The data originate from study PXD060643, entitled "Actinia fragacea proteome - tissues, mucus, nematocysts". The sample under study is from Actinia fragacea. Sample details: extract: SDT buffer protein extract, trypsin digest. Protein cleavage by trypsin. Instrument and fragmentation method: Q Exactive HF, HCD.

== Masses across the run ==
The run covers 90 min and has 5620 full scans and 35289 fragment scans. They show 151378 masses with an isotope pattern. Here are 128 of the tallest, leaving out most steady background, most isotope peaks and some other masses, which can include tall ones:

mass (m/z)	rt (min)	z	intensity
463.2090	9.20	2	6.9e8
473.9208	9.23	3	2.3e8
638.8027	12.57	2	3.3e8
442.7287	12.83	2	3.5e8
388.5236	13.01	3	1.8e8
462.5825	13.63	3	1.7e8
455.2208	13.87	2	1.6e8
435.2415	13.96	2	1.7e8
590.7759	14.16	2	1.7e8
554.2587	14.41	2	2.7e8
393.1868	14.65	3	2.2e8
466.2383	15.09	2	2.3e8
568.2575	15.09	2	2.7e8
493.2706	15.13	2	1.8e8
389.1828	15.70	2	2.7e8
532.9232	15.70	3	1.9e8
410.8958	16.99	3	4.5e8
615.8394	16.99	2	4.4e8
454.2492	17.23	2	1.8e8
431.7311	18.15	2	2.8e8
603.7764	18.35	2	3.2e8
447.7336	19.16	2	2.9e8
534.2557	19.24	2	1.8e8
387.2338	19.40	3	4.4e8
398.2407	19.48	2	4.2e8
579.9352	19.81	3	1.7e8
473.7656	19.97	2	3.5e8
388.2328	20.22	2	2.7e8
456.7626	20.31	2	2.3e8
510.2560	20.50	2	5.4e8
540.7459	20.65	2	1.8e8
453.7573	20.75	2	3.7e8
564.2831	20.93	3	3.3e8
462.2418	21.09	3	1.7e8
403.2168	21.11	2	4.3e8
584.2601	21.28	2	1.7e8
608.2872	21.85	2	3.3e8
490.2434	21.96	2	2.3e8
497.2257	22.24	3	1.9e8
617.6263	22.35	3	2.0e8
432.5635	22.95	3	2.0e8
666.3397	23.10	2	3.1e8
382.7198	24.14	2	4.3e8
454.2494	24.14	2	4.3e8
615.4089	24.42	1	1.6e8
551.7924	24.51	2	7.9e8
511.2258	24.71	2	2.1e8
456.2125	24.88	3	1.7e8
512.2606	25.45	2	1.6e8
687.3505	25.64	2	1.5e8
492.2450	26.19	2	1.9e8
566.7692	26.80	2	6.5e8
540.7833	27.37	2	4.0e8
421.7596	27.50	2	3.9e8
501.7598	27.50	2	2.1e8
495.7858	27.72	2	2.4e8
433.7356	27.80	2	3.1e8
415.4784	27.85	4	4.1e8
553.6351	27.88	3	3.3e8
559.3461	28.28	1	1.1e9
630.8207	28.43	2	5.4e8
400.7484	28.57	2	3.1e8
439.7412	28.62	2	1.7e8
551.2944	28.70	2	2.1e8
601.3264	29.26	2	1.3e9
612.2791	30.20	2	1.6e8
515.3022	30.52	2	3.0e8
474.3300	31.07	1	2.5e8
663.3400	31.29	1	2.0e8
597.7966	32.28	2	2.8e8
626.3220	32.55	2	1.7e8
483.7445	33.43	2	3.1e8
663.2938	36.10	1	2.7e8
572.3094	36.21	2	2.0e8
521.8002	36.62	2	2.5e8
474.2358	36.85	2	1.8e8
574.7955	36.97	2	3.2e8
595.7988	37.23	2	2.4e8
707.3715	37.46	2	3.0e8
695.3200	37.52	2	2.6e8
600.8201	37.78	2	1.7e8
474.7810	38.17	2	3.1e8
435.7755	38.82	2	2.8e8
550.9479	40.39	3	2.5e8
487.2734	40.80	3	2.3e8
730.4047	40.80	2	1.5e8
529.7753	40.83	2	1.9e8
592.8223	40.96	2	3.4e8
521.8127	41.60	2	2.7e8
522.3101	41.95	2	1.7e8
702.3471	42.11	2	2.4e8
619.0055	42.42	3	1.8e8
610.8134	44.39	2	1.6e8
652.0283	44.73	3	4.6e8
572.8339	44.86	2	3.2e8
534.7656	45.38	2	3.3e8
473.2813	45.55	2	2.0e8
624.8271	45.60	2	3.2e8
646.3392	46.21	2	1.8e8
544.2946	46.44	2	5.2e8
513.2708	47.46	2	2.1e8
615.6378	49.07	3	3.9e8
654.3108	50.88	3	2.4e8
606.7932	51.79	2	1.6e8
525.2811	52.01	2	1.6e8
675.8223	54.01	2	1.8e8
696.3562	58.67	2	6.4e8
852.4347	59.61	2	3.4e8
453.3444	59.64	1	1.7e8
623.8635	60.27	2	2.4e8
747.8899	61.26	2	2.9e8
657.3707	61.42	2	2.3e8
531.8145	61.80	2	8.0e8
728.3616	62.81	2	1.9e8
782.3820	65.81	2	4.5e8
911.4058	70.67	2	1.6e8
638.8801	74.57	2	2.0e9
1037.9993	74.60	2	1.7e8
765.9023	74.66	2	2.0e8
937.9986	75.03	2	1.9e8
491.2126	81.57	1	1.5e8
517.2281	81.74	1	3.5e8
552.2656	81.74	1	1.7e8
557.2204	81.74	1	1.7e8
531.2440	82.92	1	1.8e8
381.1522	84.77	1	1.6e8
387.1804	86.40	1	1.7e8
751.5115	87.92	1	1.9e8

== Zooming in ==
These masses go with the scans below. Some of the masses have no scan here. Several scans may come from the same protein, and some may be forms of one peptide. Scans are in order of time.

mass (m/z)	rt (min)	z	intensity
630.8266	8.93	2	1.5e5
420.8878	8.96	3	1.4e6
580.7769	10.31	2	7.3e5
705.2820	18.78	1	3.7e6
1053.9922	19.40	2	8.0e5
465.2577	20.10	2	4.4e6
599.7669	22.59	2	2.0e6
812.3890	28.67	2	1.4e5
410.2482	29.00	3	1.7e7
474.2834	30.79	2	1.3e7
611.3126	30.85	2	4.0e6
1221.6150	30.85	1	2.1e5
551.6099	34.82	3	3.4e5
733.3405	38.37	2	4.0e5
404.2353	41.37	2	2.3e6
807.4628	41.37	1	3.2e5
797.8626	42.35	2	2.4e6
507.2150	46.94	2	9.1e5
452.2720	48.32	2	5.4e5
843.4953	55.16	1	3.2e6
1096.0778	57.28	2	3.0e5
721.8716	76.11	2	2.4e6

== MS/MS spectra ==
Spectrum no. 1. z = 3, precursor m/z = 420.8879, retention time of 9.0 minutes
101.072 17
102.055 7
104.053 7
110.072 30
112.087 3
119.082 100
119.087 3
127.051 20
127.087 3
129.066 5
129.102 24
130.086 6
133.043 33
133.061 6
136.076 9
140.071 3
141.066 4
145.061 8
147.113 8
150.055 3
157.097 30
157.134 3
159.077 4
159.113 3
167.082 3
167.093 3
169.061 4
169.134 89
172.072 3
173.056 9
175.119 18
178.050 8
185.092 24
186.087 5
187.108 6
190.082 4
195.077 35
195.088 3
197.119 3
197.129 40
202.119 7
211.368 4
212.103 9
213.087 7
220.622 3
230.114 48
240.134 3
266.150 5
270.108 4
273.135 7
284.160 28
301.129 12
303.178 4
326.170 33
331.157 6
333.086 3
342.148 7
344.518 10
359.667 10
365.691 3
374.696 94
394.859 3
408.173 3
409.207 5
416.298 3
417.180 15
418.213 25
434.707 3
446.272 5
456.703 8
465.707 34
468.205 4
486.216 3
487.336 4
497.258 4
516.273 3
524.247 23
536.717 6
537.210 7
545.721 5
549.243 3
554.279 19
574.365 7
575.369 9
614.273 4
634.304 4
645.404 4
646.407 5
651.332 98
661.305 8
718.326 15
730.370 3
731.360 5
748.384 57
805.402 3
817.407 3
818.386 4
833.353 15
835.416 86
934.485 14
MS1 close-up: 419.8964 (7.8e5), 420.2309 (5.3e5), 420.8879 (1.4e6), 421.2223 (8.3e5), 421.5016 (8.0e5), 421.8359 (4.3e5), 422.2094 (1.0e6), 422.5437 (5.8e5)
Peptide matches:
1) TQPVSPPGGHQR 0.99
Protein: Sorbin and SH3 domain-containing protein 1 homolog isoform X1 (LOC116305057, A0A6P8IXZ5, Actinia tenebrosa)
Annotation: 101.072: Imm-Q | 110.072: Imm-H | 112.087: Imm-R-NH3 | 157.097: internal SP-CO | 159.113: internal VS-CO | 167.082: internal SP-H2O | 167.093: internal GH-CO | 169.134: internal PV-CO | 175.119: y1 | 185.092: internal SP | 187.108: internal VS | 195.088: internal GH | 197.129: internal PV | 202.119: a2 | 212.103: b2-H2O | 213.087: b2-NH3 | 220.622: y3(2+) | 230.114: b2 | 266.150: internal PVS-H2O | 284.160: internal PVS | 303.178: y2 | 326.170: y6(2+) | 344.518: y10(3+) | 374.696: y7(2+) | 409.207: b4-NH3 | 418.213: y8(2+) | 497.258: y4 | 516.273: y10(2+) | 554.279: y5 | 634.304: y6-NH3 | 651.332: y6 | 731.360: y7-NH3 | 748.384: y7 | 817.407: y8-H2O | 818.386: y8-NH3 | 835.416: y8 | 934.485: y9

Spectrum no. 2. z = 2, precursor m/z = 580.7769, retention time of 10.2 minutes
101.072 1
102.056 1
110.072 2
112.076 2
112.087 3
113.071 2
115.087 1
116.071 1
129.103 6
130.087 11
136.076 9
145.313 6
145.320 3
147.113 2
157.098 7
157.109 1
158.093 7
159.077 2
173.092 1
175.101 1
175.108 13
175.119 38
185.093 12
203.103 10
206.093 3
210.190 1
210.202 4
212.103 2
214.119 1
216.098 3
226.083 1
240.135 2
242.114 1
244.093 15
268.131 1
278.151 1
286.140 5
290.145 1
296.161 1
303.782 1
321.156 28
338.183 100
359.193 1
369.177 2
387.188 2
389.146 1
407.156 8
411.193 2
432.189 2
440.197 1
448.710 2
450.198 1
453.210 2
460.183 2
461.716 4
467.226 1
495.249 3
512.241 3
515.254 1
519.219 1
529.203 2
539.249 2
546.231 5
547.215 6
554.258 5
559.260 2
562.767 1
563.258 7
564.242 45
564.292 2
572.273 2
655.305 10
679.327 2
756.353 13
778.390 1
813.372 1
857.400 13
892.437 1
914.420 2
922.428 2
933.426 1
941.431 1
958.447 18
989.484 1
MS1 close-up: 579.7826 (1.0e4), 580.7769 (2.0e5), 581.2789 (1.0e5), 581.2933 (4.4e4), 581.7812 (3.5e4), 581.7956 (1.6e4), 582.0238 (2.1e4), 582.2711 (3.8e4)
Peptide matches:
1) TTTTTTTYDR 0.99
Protein: Sorbin and SH3 domain-containing protein 1 homolog isoform X1 (LOC116305057, A0A6P8IXZ5, Actinia tenebrosa)
Annotation: 112.087: Imm-R-NH3 | 136.076: Imm-Y | 157.109: y1-H2O | 158.093: y1-NH3 | 175.108: a2 | 175.119: y1 | 185.093: b2-H2O | 203.103: b2 | 286.140: b3-H2O | 290.145: y2 | 387.188: b4-H2O | 453.210: y3 | 554.258: y4 | 655.305: y5 | 756.353: y6 | 857.400: y7 | 941.431: y8-NH3 | 958.447: y8

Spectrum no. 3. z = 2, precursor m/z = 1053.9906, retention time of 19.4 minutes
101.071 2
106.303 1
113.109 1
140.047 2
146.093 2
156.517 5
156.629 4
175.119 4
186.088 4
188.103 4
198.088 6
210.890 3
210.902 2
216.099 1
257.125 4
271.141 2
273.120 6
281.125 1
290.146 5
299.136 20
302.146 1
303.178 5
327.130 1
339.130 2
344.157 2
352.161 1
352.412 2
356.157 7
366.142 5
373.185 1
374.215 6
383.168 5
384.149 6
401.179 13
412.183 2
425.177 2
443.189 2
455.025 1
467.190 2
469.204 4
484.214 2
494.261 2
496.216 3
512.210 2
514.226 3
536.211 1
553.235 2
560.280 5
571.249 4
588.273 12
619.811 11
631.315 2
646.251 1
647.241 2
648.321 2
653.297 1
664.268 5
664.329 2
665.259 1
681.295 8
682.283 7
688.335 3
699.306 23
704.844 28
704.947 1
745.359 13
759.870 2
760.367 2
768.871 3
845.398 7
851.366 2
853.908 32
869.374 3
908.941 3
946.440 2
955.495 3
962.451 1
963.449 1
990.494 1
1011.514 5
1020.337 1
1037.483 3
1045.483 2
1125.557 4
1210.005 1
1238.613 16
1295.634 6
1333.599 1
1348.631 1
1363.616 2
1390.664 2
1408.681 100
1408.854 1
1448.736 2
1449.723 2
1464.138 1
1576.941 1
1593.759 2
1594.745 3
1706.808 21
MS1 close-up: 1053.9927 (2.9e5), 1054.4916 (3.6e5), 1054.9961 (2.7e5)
Peptide matches:
1) GSAGQP(ox)GQP(ox)GP(ox)P(ox)GPIGGAGEAGAR 0.40
2) none of these 0.60
Protein: Collagen alpha-1(I) chain-like (LOC116294868, A0A6P8I0K1, Actinia tenebrosa), if the peptide is right
Annotation: 101.071: Imm-Q | 175.119: y1 | 186.088: internal GQ | 188.103: a3 | 198.088: b3-H2O | 216.099: b3 | 257.125: internal AGQ | 273.120: b4 | 299.136: internal GQP(ox) | 303.178: y3 | 344.157: internal SAGQ | 356.157: internal GQP(ox)G | 373.185: a5 | 374.215: y4 | 383.168: b5-H2O | 384.149: b5-NH3 | 401.179: b5 | 412.183: internal P(ox)GQP(ox) | 469.204: internal P(ox)GQP(ox)G | 494.261: internal P(ox)P(ox)GPI | 496.216: b6-H2O | 514.226: b6 | 553.235: b7-H2O | 560.280: y6 | 571.249: b7 | 619.811: y14(2+) | 631.315: y7 | 648.321: y15(2+) | 681.295: b8-H2O | 682.283: b8-NH3 | 688.335: y8 | 699.306: b8 | 704.844: y16(2+) | 745.359: y9 | 759.870: y17-H2O(2+) | 760.367: y17-NH3(2+) | 768.871: y17(2+) | 845.398: y19-NH3(2+) | 851.366: b10-H2O | 853.908: y19(2+) | 869.374: b10 | 908.941: y20-H2O(2+) | 946.440: y21(2+) | 955.495: y11 | 1045.483: precursor-NH3(2+) | 1125.557: y13 | 1238.613: y14 | 1295.634: y15 | 1390.664: y16-H2O | 1408.681: y16 | 1593.759: y18 | 1706.808: y19

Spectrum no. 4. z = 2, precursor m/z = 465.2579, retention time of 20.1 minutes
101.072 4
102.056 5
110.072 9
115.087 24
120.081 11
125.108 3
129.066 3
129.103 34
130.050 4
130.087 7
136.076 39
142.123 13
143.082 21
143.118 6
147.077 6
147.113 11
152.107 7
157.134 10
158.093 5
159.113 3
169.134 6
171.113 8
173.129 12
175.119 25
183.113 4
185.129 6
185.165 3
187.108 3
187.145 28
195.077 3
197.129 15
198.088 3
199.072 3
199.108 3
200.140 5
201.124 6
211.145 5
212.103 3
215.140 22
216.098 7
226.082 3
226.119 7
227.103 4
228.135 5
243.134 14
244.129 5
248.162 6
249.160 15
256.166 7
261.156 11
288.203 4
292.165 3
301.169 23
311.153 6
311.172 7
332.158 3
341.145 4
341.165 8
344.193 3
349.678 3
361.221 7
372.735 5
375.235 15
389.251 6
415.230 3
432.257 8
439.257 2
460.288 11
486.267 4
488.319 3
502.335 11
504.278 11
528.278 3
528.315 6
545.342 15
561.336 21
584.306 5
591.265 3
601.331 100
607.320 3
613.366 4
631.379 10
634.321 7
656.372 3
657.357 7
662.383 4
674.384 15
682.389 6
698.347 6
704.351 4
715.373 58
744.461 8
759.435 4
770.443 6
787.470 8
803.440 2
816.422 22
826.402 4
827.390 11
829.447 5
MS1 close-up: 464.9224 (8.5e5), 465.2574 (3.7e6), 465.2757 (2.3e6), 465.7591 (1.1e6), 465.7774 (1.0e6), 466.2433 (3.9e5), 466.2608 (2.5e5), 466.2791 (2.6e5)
Peptide matches:
1) LTNPESIR 0.99
Protein: Sorbin and SH3 domain-containing protein 1 homolog isoform X1 (LOC116305057, A0A6P8IXZ5, Actinia tenebrosa)
Annotation: 102.056: Imm-E | 158.093: y1-NH3 | 175.119: y1 | 187.145: a2 | 197.129: b2-H2O | 215.140: b2 | 244.129: y4-NH3(2+) | 288.203: y2 | 292.165: y5-H2O(2+) | 301.169: y5(2+) | 311.172: b3-H2O | 341.145: internal NPE | 349.678: y6-NH3(2+) | 375.235: y3 | 486.267: y4-H2O | 504.278: y4 | 584.306: y5-NH3 | 601.331: y5 | 698.347: y6-NH3 | 715.373: y6 | 816.422: y7

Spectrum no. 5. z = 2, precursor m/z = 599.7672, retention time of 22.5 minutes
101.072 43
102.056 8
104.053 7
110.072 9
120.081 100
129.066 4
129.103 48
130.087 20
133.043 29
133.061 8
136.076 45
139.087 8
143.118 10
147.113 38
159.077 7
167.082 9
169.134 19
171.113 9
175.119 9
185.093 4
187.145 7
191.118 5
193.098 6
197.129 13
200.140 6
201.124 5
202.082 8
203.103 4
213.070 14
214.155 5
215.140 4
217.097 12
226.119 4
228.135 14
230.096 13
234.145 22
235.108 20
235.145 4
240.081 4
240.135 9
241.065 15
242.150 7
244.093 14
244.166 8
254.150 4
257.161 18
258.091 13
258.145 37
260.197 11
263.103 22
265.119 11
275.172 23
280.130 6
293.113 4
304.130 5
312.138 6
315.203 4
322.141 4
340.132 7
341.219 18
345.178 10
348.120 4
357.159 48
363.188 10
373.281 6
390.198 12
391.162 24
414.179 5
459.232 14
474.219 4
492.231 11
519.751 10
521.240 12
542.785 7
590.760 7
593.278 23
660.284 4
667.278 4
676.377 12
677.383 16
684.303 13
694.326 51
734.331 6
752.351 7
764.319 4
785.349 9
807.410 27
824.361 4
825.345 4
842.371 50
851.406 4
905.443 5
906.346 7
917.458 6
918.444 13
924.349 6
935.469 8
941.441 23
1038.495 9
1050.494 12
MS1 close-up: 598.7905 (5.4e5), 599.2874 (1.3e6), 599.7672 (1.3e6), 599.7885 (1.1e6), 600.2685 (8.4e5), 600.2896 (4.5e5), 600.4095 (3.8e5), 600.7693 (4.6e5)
Peptide matches:
1) C(cam)PVGTYMDQK 0.99
Protein: Uncharacterized protein LOC116308701 (LOC116308701, A0A6P8J5P9, Actinia tenebrosa)
Annotation: 101.072: Imm-Q | 104.053: Imm-M | 129.103: y1-H2O | 130.087: y1-NH3 | 133.043: a1 | 136.076: Imm-Y | 147.113: y1 | 230.096: a2 | 240.081: b2-H2O | 254.150: internal PVG | 257.161: y2-H2O | 258.091: b2 | 258.145: y2-NH3 | 275.172: y2 | 304.130: internal GTY-H2O | 322.141: internal GTY | 357.159: b3 | 390.198: y3 | 414.179: b4 | 519.751: y9(2+) | 521.240: y4 | 590.760: precursor-H2O(2+) | 660.284: b6-H2O | 667.278: y5-NH3 | 684.303: y5 | 785.349: y6 | 824.361: y7-H2O | 825.345: y7-NH3 | 842.371: y7 | 906.346: b8-H2O | 941.441: y8 | 1038.495: y9

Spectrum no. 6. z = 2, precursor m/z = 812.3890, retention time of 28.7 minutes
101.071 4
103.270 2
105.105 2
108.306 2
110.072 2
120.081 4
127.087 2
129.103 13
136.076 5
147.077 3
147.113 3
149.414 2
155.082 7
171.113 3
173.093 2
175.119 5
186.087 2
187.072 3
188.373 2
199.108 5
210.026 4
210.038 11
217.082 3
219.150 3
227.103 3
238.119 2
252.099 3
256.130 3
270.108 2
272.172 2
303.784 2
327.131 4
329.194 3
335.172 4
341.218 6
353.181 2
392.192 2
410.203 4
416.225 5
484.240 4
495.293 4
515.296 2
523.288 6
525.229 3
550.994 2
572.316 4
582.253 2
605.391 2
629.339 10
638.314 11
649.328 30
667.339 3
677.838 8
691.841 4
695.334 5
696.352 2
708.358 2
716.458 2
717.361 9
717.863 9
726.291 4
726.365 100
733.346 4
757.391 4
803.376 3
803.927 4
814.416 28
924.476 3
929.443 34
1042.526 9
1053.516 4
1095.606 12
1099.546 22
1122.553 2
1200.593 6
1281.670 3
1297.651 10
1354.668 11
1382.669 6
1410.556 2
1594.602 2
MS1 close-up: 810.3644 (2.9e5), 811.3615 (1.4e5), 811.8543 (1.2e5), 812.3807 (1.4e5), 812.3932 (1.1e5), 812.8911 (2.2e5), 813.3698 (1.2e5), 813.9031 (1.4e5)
Peptide matches: no peptide assigned

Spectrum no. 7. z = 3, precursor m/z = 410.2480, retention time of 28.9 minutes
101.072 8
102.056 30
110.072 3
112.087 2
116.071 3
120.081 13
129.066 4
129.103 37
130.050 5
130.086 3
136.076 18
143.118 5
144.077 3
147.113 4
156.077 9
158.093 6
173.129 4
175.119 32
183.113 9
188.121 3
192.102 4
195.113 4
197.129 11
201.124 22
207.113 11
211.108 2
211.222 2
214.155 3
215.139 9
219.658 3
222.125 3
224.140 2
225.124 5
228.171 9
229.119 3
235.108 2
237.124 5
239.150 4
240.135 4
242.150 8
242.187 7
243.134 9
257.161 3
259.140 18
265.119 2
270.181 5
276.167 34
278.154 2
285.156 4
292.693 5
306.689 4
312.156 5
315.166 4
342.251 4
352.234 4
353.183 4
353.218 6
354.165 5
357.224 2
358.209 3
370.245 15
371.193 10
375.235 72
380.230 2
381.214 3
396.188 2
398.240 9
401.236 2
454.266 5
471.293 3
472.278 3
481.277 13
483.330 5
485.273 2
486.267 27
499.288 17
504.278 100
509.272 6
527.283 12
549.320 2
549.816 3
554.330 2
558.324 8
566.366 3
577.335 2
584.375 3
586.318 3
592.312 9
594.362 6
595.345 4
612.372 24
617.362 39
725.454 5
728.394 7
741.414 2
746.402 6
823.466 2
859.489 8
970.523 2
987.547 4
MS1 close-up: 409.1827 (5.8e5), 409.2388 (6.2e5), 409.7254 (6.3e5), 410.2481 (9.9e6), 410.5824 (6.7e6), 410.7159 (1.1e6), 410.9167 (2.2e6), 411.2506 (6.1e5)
Peptide matches:
1) QKLLELDNKK 0.45
2) QKLLEDLNKK 0.30
3) none of these 0.25
Two adjacent residues could be the other way round.
Annotation, taking the likeliest candidate: 101.072: a1 | 102.056: Imm-E | 129.103: y1-H2O | 130.086: y1-NH3 | 147.113: y1 | 239.150: b2-H2O | 240.135: b2-NH3 | 257.161: b2 | 306.689: b5(2+) | 342.251: a3 | 352.234: b3-H2O | 353.218: b3-NH3 | 370.245: b3 | 483.330: b4 | 486.267: y4-H2O | 504.278: y4 | 584.375: a5 | 594.362: b5-H2O | 595.345: b5-NH3 | 612.372: b5 | 617.362: y5 | 725.454: b6 | 728.394: y6-H2O | 746.402: y6 | 859.489: y7

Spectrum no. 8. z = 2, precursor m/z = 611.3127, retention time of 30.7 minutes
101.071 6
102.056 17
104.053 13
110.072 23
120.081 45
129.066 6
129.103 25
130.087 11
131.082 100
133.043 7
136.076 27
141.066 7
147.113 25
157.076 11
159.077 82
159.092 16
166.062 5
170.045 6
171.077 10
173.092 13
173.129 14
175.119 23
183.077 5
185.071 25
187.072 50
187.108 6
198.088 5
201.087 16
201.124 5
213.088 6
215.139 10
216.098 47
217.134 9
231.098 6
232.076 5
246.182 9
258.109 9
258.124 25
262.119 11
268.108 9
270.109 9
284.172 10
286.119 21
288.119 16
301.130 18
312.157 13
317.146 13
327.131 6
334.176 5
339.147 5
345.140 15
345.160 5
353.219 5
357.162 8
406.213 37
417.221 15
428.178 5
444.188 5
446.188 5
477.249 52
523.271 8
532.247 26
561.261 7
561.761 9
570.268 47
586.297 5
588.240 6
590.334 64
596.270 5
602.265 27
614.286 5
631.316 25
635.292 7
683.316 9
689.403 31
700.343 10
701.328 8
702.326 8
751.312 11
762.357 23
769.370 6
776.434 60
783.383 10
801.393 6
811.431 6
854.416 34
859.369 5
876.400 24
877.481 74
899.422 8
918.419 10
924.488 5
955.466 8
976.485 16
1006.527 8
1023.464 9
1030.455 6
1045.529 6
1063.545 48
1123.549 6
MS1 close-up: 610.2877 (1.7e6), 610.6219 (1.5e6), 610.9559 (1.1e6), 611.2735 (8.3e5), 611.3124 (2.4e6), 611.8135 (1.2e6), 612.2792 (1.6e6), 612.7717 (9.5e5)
Peptide matches:
1) SAGETSVLAC(cam)VK 0.99
Protein: Uncharacterized protein LOC116308701 (LOC116308701, A0A6P8J5P9, Actinia tenebrosa)
Annotation: 101.071: internal AG-CO | 102.056: Imm-E | 129.066: internal AG | 129.103: y1-H2O | 130.087: y1-NH3 | 131.082: a2 | 133.043: Imm-C(cam) | 141.066: b2-H2O | 147.113: y1 | 159.077: b2 | 187.072: internal GE | 187.108: internal SV | 198.088: b3-H2O | 213.088: internal ET-H2O | 216.098: b3 | 231.098: internal ET | 232.076: internal AC(cam) | 246.182: y2 | 258.109: internal AGE | 270.109: internal GET-H2O | 288.119: internal GET | 317.146: a4 | 327.131: b4-H2O | 345.140: b4 | 345.160: internal LAC(cam) | 406.213: y3 | 428.178: b5-H2O | 446.188: b5 | 477.249: y4 | 523.271: y10-H2O(2+) | 590.334: y5 | 689.403: y6 | 776.434: y7 | 877.481: y8 | 1006.527: y9 | 1045.529: y10-H2O | 1063.545: y10

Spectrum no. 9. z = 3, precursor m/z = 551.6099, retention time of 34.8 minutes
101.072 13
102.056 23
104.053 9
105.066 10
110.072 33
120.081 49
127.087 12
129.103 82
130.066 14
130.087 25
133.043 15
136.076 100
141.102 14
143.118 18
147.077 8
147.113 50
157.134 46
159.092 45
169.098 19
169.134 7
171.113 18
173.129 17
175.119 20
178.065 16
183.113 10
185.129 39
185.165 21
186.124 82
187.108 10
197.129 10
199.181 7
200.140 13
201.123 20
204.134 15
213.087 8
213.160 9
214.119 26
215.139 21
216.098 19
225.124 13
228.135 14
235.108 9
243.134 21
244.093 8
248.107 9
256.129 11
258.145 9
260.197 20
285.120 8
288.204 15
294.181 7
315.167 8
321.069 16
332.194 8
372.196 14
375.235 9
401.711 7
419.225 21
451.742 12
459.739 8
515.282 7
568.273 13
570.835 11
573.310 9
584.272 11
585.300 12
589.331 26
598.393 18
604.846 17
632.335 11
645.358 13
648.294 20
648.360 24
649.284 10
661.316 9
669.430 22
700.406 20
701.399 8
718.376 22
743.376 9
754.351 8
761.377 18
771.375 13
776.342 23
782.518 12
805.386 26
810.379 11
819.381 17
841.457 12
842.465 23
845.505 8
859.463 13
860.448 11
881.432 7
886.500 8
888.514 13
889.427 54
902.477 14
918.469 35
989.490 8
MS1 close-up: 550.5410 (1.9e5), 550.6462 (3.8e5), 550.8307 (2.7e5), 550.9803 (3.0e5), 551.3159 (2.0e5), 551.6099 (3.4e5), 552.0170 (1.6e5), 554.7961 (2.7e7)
Peptide matches:
1) KVDQNWYEGISQGK as its M+1 isotope 0.99
Protein: Sorbin and SH3 domain-containing protein 1 homolog isoform X1 (LOC116305057, A0A6P8IXZ5, Actinia tenebrosa)
Annotation: 101.072: Imm-Q | 102.056: Imm-E | 129.103: y1-H2O | 130.087: y1-NH3 | 136.076: Imm-Y | 147.113: y1 | 159.092: Imm-W | 186.124: y2-H2O | 187.108: y2-NH3 | 204.134: y2 | 258.145: y5-NH3(2+) | 315.167: y3-NH3 | 332.194: y3 | 419.225: y4 | 515.282: y5-NH3 | 568.273: b5-NH3 | 585.300: b5 | 589.331: y6 | 718.376: y7 | 754.351: b6-NH3 | 771.375: b6 | 881.432: y8

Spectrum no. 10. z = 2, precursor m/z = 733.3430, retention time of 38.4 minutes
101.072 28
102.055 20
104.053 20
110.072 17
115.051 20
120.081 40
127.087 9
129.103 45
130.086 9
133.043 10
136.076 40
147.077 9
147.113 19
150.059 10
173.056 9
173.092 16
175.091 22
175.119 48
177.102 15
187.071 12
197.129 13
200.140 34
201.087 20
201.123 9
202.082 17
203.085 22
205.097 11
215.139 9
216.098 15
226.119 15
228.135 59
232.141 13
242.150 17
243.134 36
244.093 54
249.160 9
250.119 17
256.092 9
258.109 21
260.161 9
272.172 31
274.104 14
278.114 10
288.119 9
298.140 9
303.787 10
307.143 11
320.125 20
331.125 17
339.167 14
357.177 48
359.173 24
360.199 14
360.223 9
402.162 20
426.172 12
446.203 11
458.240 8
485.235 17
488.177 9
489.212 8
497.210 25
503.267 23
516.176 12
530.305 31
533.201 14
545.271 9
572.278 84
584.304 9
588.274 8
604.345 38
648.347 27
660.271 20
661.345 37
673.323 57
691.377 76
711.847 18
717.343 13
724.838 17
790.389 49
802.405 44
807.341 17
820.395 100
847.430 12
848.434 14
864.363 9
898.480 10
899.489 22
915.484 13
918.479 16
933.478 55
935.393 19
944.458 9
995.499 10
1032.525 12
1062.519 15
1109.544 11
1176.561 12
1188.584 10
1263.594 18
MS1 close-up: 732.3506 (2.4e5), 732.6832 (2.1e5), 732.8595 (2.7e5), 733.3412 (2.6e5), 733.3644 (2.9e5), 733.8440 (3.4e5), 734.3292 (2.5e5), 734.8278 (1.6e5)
Peptide matches:
1) MASNELFTPAGGDR 0.99
Protein: Coadhesin-like (LOC116298718, A0A6P8I726, Actinia tenebrosa)
Annotation: 102.055: Imm-E | 104.053: Imm-M | 120.081: Imm-F | 175.091: a2 | 175.119: y1 | 203.085: b2 | 226.119: internal PAG | 331.125: internal SNE | 339.167: internal NEL-H2O | 357.177: internal NEL | 402.162: internal ASNE | 458.240: y9-H2O(2+) | 516.176: b5-NH3 | 533.201: b5 | 572.278: y6 | 673.323: y7 | 820.395: y8 | 933.478: y9 | 1062.519: y10 | 1176.561: y11 | 1263.594: y12

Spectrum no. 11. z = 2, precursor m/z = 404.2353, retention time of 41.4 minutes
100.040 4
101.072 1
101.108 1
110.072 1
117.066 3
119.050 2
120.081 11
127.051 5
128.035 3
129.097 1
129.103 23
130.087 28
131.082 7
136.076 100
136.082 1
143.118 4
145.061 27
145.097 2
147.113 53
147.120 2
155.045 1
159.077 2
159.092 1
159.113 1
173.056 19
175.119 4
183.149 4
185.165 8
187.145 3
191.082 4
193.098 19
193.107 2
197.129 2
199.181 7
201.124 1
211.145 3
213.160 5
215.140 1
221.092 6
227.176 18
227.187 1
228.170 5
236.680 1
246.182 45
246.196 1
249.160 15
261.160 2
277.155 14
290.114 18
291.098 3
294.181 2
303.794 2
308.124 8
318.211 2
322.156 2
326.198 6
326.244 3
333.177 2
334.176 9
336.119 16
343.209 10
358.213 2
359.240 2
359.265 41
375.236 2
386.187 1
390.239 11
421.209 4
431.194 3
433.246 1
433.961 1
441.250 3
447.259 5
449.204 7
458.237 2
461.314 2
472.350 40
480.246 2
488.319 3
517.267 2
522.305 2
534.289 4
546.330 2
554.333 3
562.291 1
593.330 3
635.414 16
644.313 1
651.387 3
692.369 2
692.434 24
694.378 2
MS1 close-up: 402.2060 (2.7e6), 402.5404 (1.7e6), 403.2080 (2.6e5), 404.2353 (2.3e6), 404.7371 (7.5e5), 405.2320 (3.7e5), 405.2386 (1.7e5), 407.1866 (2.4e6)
Peptide matches:
1) GDYIIVK 0.90
Protein: Sorbin and SH3 domain-containing protein 1 homolog isoform X1 (LOC116305057, A0A6P8IXZ5, Actinia tenebrosa)
Annotation: 101.108: Imm-K | 129.103: y1-H2O | 130.087: y1-NH3 | 136.076: Imm-Y | 145.061: a2 | 147.113: y1 | 155.045: b2-H2O | 173.056: b2 | 185.165: internal IV-CO | 199.181: internal II-CO | 213.160: internal IV | 227.176: internal II | 228.170: y2-H2O | 236.680: y4(2+) | 246.182: y2 | 249.160: internal YI-CO | 277.155: internal YI | 308.124: a3 | 318.211: y5(2+) | 326.244: internal IIV | 336.119: b3 | 359.265: y3 | 390.239: internal YII | 421.209: a4 | 431.194: b4-H2O | 449.204: b4 | 472.350: y4 | 562.291: b5 | 635.414: y5

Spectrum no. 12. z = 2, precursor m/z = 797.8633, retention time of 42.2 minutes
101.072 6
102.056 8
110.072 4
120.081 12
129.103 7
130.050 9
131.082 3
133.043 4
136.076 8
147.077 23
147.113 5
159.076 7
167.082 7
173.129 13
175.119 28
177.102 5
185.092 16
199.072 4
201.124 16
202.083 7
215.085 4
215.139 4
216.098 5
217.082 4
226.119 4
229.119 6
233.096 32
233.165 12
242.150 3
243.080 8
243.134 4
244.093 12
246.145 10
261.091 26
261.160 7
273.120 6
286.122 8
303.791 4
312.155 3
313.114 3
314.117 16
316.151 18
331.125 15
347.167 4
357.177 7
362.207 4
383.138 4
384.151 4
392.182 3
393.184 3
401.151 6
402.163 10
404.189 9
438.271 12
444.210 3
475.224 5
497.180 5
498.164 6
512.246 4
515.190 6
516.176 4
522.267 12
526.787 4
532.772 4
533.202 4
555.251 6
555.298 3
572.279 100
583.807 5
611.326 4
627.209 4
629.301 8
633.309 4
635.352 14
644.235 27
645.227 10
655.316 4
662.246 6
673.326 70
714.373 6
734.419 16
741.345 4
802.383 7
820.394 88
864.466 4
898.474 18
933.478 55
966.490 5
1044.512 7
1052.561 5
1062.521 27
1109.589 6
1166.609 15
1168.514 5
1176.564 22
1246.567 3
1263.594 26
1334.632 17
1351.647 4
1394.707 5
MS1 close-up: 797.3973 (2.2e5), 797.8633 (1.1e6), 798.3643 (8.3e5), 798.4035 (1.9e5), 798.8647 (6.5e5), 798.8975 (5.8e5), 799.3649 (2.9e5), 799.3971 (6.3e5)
Relative to scan 10, this peptide measures about 129.04 Da heavier. Recurring here: that scan's y1, y6, y7, y8, y9, y10, y11 and y12. Shifted by that mass: scan 10's b5 to 662.246 (b6 here).
Peptide matches:
1) EMASNELFTPAGGDR 0.99
Protein: Coadhesin-like (LOC116298718, A0A6P8I726, Actinia tenebrosa)
Annotation: 102.056: a1 | 120.081: Imm-F | 131.082: internal AS-CO | 159.076: internal AS | 175.119: y1 | 202.083: internal SN | 215.139: internal EL-CO | 216.098: internal NE-CO | 226.119: internal PAG | 233.096: a2 | 233.165: internal LF-CO | 243.080: b2-H2O | 243.134: internal EL | 244.093: internal NE | 261.091: b2 | 261.160: internal LF | 273.120: y2-NH3 | 313.114: internal SNE-H2O | 314.117: b3-H2O | 331.125: internal SNE | 347.167: y3 | 357.177: internal NEL | 362.207: internal LFT | 401.151: b4-H2O | 402.163: internal ASNE | 404.189: y4 | 444.210: internal SNEL | 475.224: y5 | 515.190: b5-H2O | 516.176: b5-NH3 | 533.202: b5 | 555.251: y6-NH3 | 572.279: y6 | 644.235: b6-H2O | 655.316: y7-H2O | 662.246: b6 | 673.326: y7 | 802.383: y8-H2O | 820.394: y8 | 933.478: y9 | 1044.512: y10-H2O | 1062.521: y10 | 1176.564: y11 | 1246.567: y12-NH3 | 1263.594: y12 | 1334.632: y13

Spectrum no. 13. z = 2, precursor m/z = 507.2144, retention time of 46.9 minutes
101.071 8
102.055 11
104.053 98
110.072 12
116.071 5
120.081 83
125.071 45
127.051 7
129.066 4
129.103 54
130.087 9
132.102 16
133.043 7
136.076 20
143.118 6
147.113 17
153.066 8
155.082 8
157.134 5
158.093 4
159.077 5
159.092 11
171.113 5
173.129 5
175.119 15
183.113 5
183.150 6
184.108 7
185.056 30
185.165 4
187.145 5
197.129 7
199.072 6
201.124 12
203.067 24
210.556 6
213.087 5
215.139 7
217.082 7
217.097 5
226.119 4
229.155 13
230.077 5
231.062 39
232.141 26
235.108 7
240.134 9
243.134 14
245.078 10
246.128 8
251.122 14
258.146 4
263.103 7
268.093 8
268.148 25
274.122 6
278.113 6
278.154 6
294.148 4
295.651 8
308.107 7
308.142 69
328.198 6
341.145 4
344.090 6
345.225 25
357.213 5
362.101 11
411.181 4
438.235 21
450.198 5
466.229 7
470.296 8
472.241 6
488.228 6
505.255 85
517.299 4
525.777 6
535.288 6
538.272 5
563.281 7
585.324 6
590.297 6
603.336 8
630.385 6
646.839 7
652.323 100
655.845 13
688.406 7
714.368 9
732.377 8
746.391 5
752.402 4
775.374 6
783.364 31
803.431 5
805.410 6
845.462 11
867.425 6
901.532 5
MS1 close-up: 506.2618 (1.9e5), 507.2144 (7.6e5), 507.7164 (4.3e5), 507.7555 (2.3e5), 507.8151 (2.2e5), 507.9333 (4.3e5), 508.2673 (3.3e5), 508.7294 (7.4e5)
Peptide matches: none found

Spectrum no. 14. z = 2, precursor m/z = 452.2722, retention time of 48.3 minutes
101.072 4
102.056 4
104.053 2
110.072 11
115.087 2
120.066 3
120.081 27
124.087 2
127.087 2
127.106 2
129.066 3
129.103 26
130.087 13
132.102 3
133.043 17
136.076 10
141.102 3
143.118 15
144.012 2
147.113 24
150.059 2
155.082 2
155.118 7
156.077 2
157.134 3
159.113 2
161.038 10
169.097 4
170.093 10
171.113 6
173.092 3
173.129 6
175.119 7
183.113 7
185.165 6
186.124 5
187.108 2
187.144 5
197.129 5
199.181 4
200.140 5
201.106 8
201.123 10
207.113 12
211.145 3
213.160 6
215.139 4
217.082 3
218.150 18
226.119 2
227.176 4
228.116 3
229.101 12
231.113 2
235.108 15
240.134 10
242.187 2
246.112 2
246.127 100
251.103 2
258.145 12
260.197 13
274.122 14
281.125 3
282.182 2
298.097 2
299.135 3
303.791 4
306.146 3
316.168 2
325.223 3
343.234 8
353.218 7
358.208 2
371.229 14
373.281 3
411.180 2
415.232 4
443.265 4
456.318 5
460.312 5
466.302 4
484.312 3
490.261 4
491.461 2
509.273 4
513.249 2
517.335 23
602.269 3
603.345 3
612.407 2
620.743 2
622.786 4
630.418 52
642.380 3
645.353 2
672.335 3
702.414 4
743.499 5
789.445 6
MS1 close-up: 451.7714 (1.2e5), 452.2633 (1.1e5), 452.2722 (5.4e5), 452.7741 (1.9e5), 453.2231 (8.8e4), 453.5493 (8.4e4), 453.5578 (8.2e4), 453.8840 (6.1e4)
Peptide matches:
1) C(cam)IIGSLLK 0.99
Protein: 3'(2'),5'-bisphosphate nucleotidase 1 (LOC116294407, A0A6P8HZ38, Actinia tenebrosa)
Annotation: 129.103: y1-H2O | 130.087: y1-NH3 | 133.043: a1 | 147.113: y1 | 240.134: internal IGS-H2O | 242.187: y2-H2O | 246.127: a2 | 258.145: internal IGS | 260.197: y2 | 274.122: b2 | 371.229: internal IIGS | 373.281: y3 | 443.265: precursor-H2O(2+) | 460.312: y4 | 513.249: b5-H2O | 517.335: y5 | 612.407: y6-H2O | 630.418: y6 | 743.499: y7

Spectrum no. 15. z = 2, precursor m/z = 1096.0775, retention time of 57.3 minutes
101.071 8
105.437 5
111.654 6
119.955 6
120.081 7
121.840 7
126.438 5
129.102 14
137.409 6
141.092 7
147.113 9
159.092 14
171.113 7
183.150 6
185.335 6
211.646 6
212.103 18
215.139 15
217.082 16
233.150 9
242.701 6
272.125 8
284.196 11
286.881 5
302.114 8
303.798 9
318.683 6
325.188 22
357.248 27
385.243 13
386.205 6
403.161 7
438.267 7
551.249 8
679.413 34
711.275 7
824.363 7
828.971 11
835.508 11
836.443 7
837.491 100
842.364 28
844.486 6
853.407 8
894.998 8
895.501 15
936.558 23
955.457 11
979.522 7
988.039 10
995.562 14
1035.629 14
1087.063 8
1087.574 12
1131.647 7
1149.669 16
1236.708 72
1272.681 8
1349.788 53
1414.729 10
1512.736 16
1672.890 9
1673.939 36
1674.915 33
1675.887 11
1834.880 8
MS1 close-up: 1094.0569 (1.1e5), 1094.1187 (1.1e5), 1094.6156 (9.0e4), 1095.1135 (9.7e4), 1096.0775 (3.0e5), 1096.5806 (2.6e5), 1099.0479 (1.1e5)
Peptide matches:
1) SEWDPNIISNVTRPPQPIK 0.99
Protein: Sorbin and SH3 domain-containing protein 1 homolog isoform X1 (LOC116305057, A0A6P8IXZ5, Actinia tenebrosa)
Annotation: 101.071: Imm-Q | 129.102: y1-H2O | 147.113: y1 | 159.092: Imm-W | 212.103: internal PN | 217.082: b2 | 302.114: internal WD | 325.188: internal PNI | 357.248: y3 | 403.161: b3 | 438.267: internal PNII | 679.413: y6 | 711.275: b6-H2O | 824.363: b7-H2O | 828.971: y15-NH3(2+) | 835.508: y7 | 837.491: y15(2+) | 842.364: b7 | 894.998: y16(2+) | 895.501: y16(2+) 13C | 936.558: y8 | 955.457: b8 | 979.522: y17-NH3(2+) | 988.039: y17(2+) | 1035.629: y9 | 1087.063: precursor-H2O(2+) | 1087.574: precursor-NH3(2+) | 1131.647: y10-H2O | 1149.669: y10 | 1236.708: y11 | 1349.788: y12 | 1512.736: b13 | 1673.939: y15 | 1834.880: b16

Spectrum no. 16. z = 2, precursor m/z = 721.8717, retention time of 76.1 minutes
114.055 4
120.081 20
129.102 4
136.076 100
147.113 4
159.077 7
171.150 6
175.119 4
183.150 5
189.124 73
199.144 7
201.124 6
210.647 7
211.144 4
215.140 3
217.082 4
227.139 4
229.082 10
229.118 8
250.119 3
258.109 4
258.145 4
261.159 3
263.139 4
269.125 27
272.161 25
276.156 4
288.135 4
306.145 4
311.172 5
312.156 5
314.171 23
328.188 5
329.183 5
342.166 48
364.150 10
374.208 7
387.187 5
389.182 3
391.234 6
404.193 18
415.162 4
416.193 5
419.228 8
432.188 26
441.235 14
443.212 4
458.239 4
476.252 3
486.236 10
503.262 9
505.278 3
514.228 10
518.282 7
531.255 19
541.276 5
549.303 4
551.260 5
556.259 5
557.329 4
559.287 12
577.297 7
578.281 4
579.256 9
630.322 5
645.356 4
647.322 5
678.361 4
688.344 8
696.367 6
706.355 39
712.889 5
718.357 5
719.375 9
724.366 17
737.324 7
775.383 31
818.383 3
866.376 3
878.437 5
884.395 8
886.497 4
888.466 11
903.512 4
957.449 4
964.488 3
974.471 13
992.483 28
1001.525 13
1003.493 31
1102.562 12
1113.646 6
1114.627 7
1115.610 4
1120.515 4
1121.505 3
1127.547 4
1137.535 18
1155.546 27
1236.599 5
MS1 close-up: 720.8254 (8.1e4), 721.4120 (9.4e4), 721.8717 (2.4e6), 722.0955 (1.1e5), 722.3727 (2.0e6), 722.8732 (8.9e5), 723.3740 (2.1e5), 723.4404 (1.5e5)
Peptide matches:
1) TGLFGTFPGNYVVA 0.99
Protein: Sorbin and SH3 domain-containing protein 1 homolog isoform X1 (LOC116305057, A0A6P8IXZ5, Actinia tenebrosa)
Annotation: 120.081: Imm-F | 136.076: Imm-Y | 159.077: b2 | 189.124: y2 | 269.125: internal PGN | 272.161: b3 | 288.135: internal FGT-H2O | 306.145: internal FGT | 391.234: a4 | 416.193: internal FPGN | 419.228: b4 | 432.188: internal PGNY | 458.239: b5-H2O | 476.252: b5 | 531.255: internal PGNYV | 549.303: a6 | 559.287: b6-H2O | 577.297: b6 | 630.322: internal PGNYVV | 696.367: a7 | 706.355: b7-H2O | 719.375: y7 | 724.366: b7 | 878.437: b9 | 964.488: a10 | 974.471: b10-H2O | 992.483: b10 | 1127.547: a11 | 1137.535: b11-H2O | 1155.546: b11 | 1236.599: b12-H2O

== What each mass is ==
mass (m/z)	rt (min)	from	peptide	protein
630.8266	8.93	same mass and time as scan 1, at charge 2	TQPVSPPGGHQR	Sorbin and SH3 domain-containing protein 1 homolog isoform X1 (A0A6P8IXZ5)
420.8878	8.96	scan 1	TQPVSPPGGHQR	Sorbin and SH3 domain-containing protein 1 homolog isoform X1 (A0A6P8IXZ5)
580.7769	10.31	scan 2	TTTTTTTYDR	Sorbin and SH3 domain-containing protein 1 homolog isoform X1 (A0A6P8IXZ5)
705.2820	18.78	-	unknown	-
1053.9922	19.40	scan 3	GSAGQP(ox)GQP(ox)GP(ox)P(ox)GPIGGAGEAGAR (only a guess)	Collagen alpha-1(I) chain-like (A0A6P8I0K1), if the peptide is right
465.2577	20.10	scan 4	LTNPESIR	Sorbin and SH3 domain-containing protein 1 homolog isoform X1 (A0A6P8IXZ5)
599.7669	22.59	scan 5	C(cam)PVGTYMDQK	Uncharacterized protein LOC116308701 (A0A6P8J5P9)
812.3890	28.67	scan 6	unknown	-
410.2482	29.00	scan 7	QKLLELDNKK (only a guess)	-
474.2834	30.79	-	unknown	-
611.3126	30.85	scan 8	SAGETSVLAC(cam)VK	Uncharacterized protein LOC116308701 (A0A6P8J5P9)
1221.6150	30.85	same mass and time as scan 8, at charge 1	SAGETSVLAC(cam)VK	Uncharacterized protein LOC116308701 (A0A6P8J5P9)
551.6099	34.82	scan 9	KVDQNWYEGISQGK as its M+1 isotope	Sorbin and SH3 domain-containing protein 1 homolog isoform X1 (A0A6P8IXZ5)
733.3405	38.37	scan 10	MASNELFTPAGGDR	Coadhesin-like (A0A6P8I726)
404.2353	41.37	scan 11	GDYIIVK	Sorbin and SH3 domain-containing protein 1 homolog isoform X1 (A0A6P8IXZ5)
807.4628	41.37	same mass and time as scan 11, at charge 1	GDYIIVK	Sorbin and SH3 domain-containing protein 1 homolog isoform X1 (A0A6P8IXZ5)
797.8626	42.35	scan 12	EMASNELFTPAGGDR	Coadhesin-like (A0A6P8I726)
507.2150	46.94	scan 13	unknown	-
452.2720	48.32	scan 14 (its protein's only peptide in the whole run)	C(cam)IIGSLLK	3'(2'),5'-bisphosphate nucleotidase 1 (A0A6P8HZ38) (rests on one peptide)
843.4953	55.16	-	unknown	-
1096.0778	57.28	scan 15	SEWDPNIISNVTRPPQPIK	Sorbin and SH3 domain-containing protein 1 homolog isoform X1 (A0A6P8IXZ5)
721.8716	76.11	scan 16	TGLFGTFPGNYVVA	Sorbin and SH3 domain-containing protein 1 homolog isoform X1 (A0A6P8IXZ5)

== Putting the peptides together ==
- Scans 1, 2, 4, 9, 11, 15 and 16: 7 peptides of Sorbin and SH3 domain-containing protein 1 homolog isoform X1 (LOC116305057, A0A6P8IXZ5, Actinia tenebrosa). These scans cover residues 156-174, 176-183, 411-422, 635-641, 720-733, 797-806 and 909-922 of its 923 residues.
- Scans 5 and 8: 2 peptides of Uncharacterized protein LOC116308701 (LOC116308701, A0A6P8J5P9, Actinia tenebrosa). These scans cover residues 646-655 and 839-850 of its 1300 residues.
- Scans 10 and 12: 2 peptides of Coadhesin-like (LOC116298718, A0A6P8I726, Actinia tenebrosa). These scans cover residues 317-331 of its 415 residues.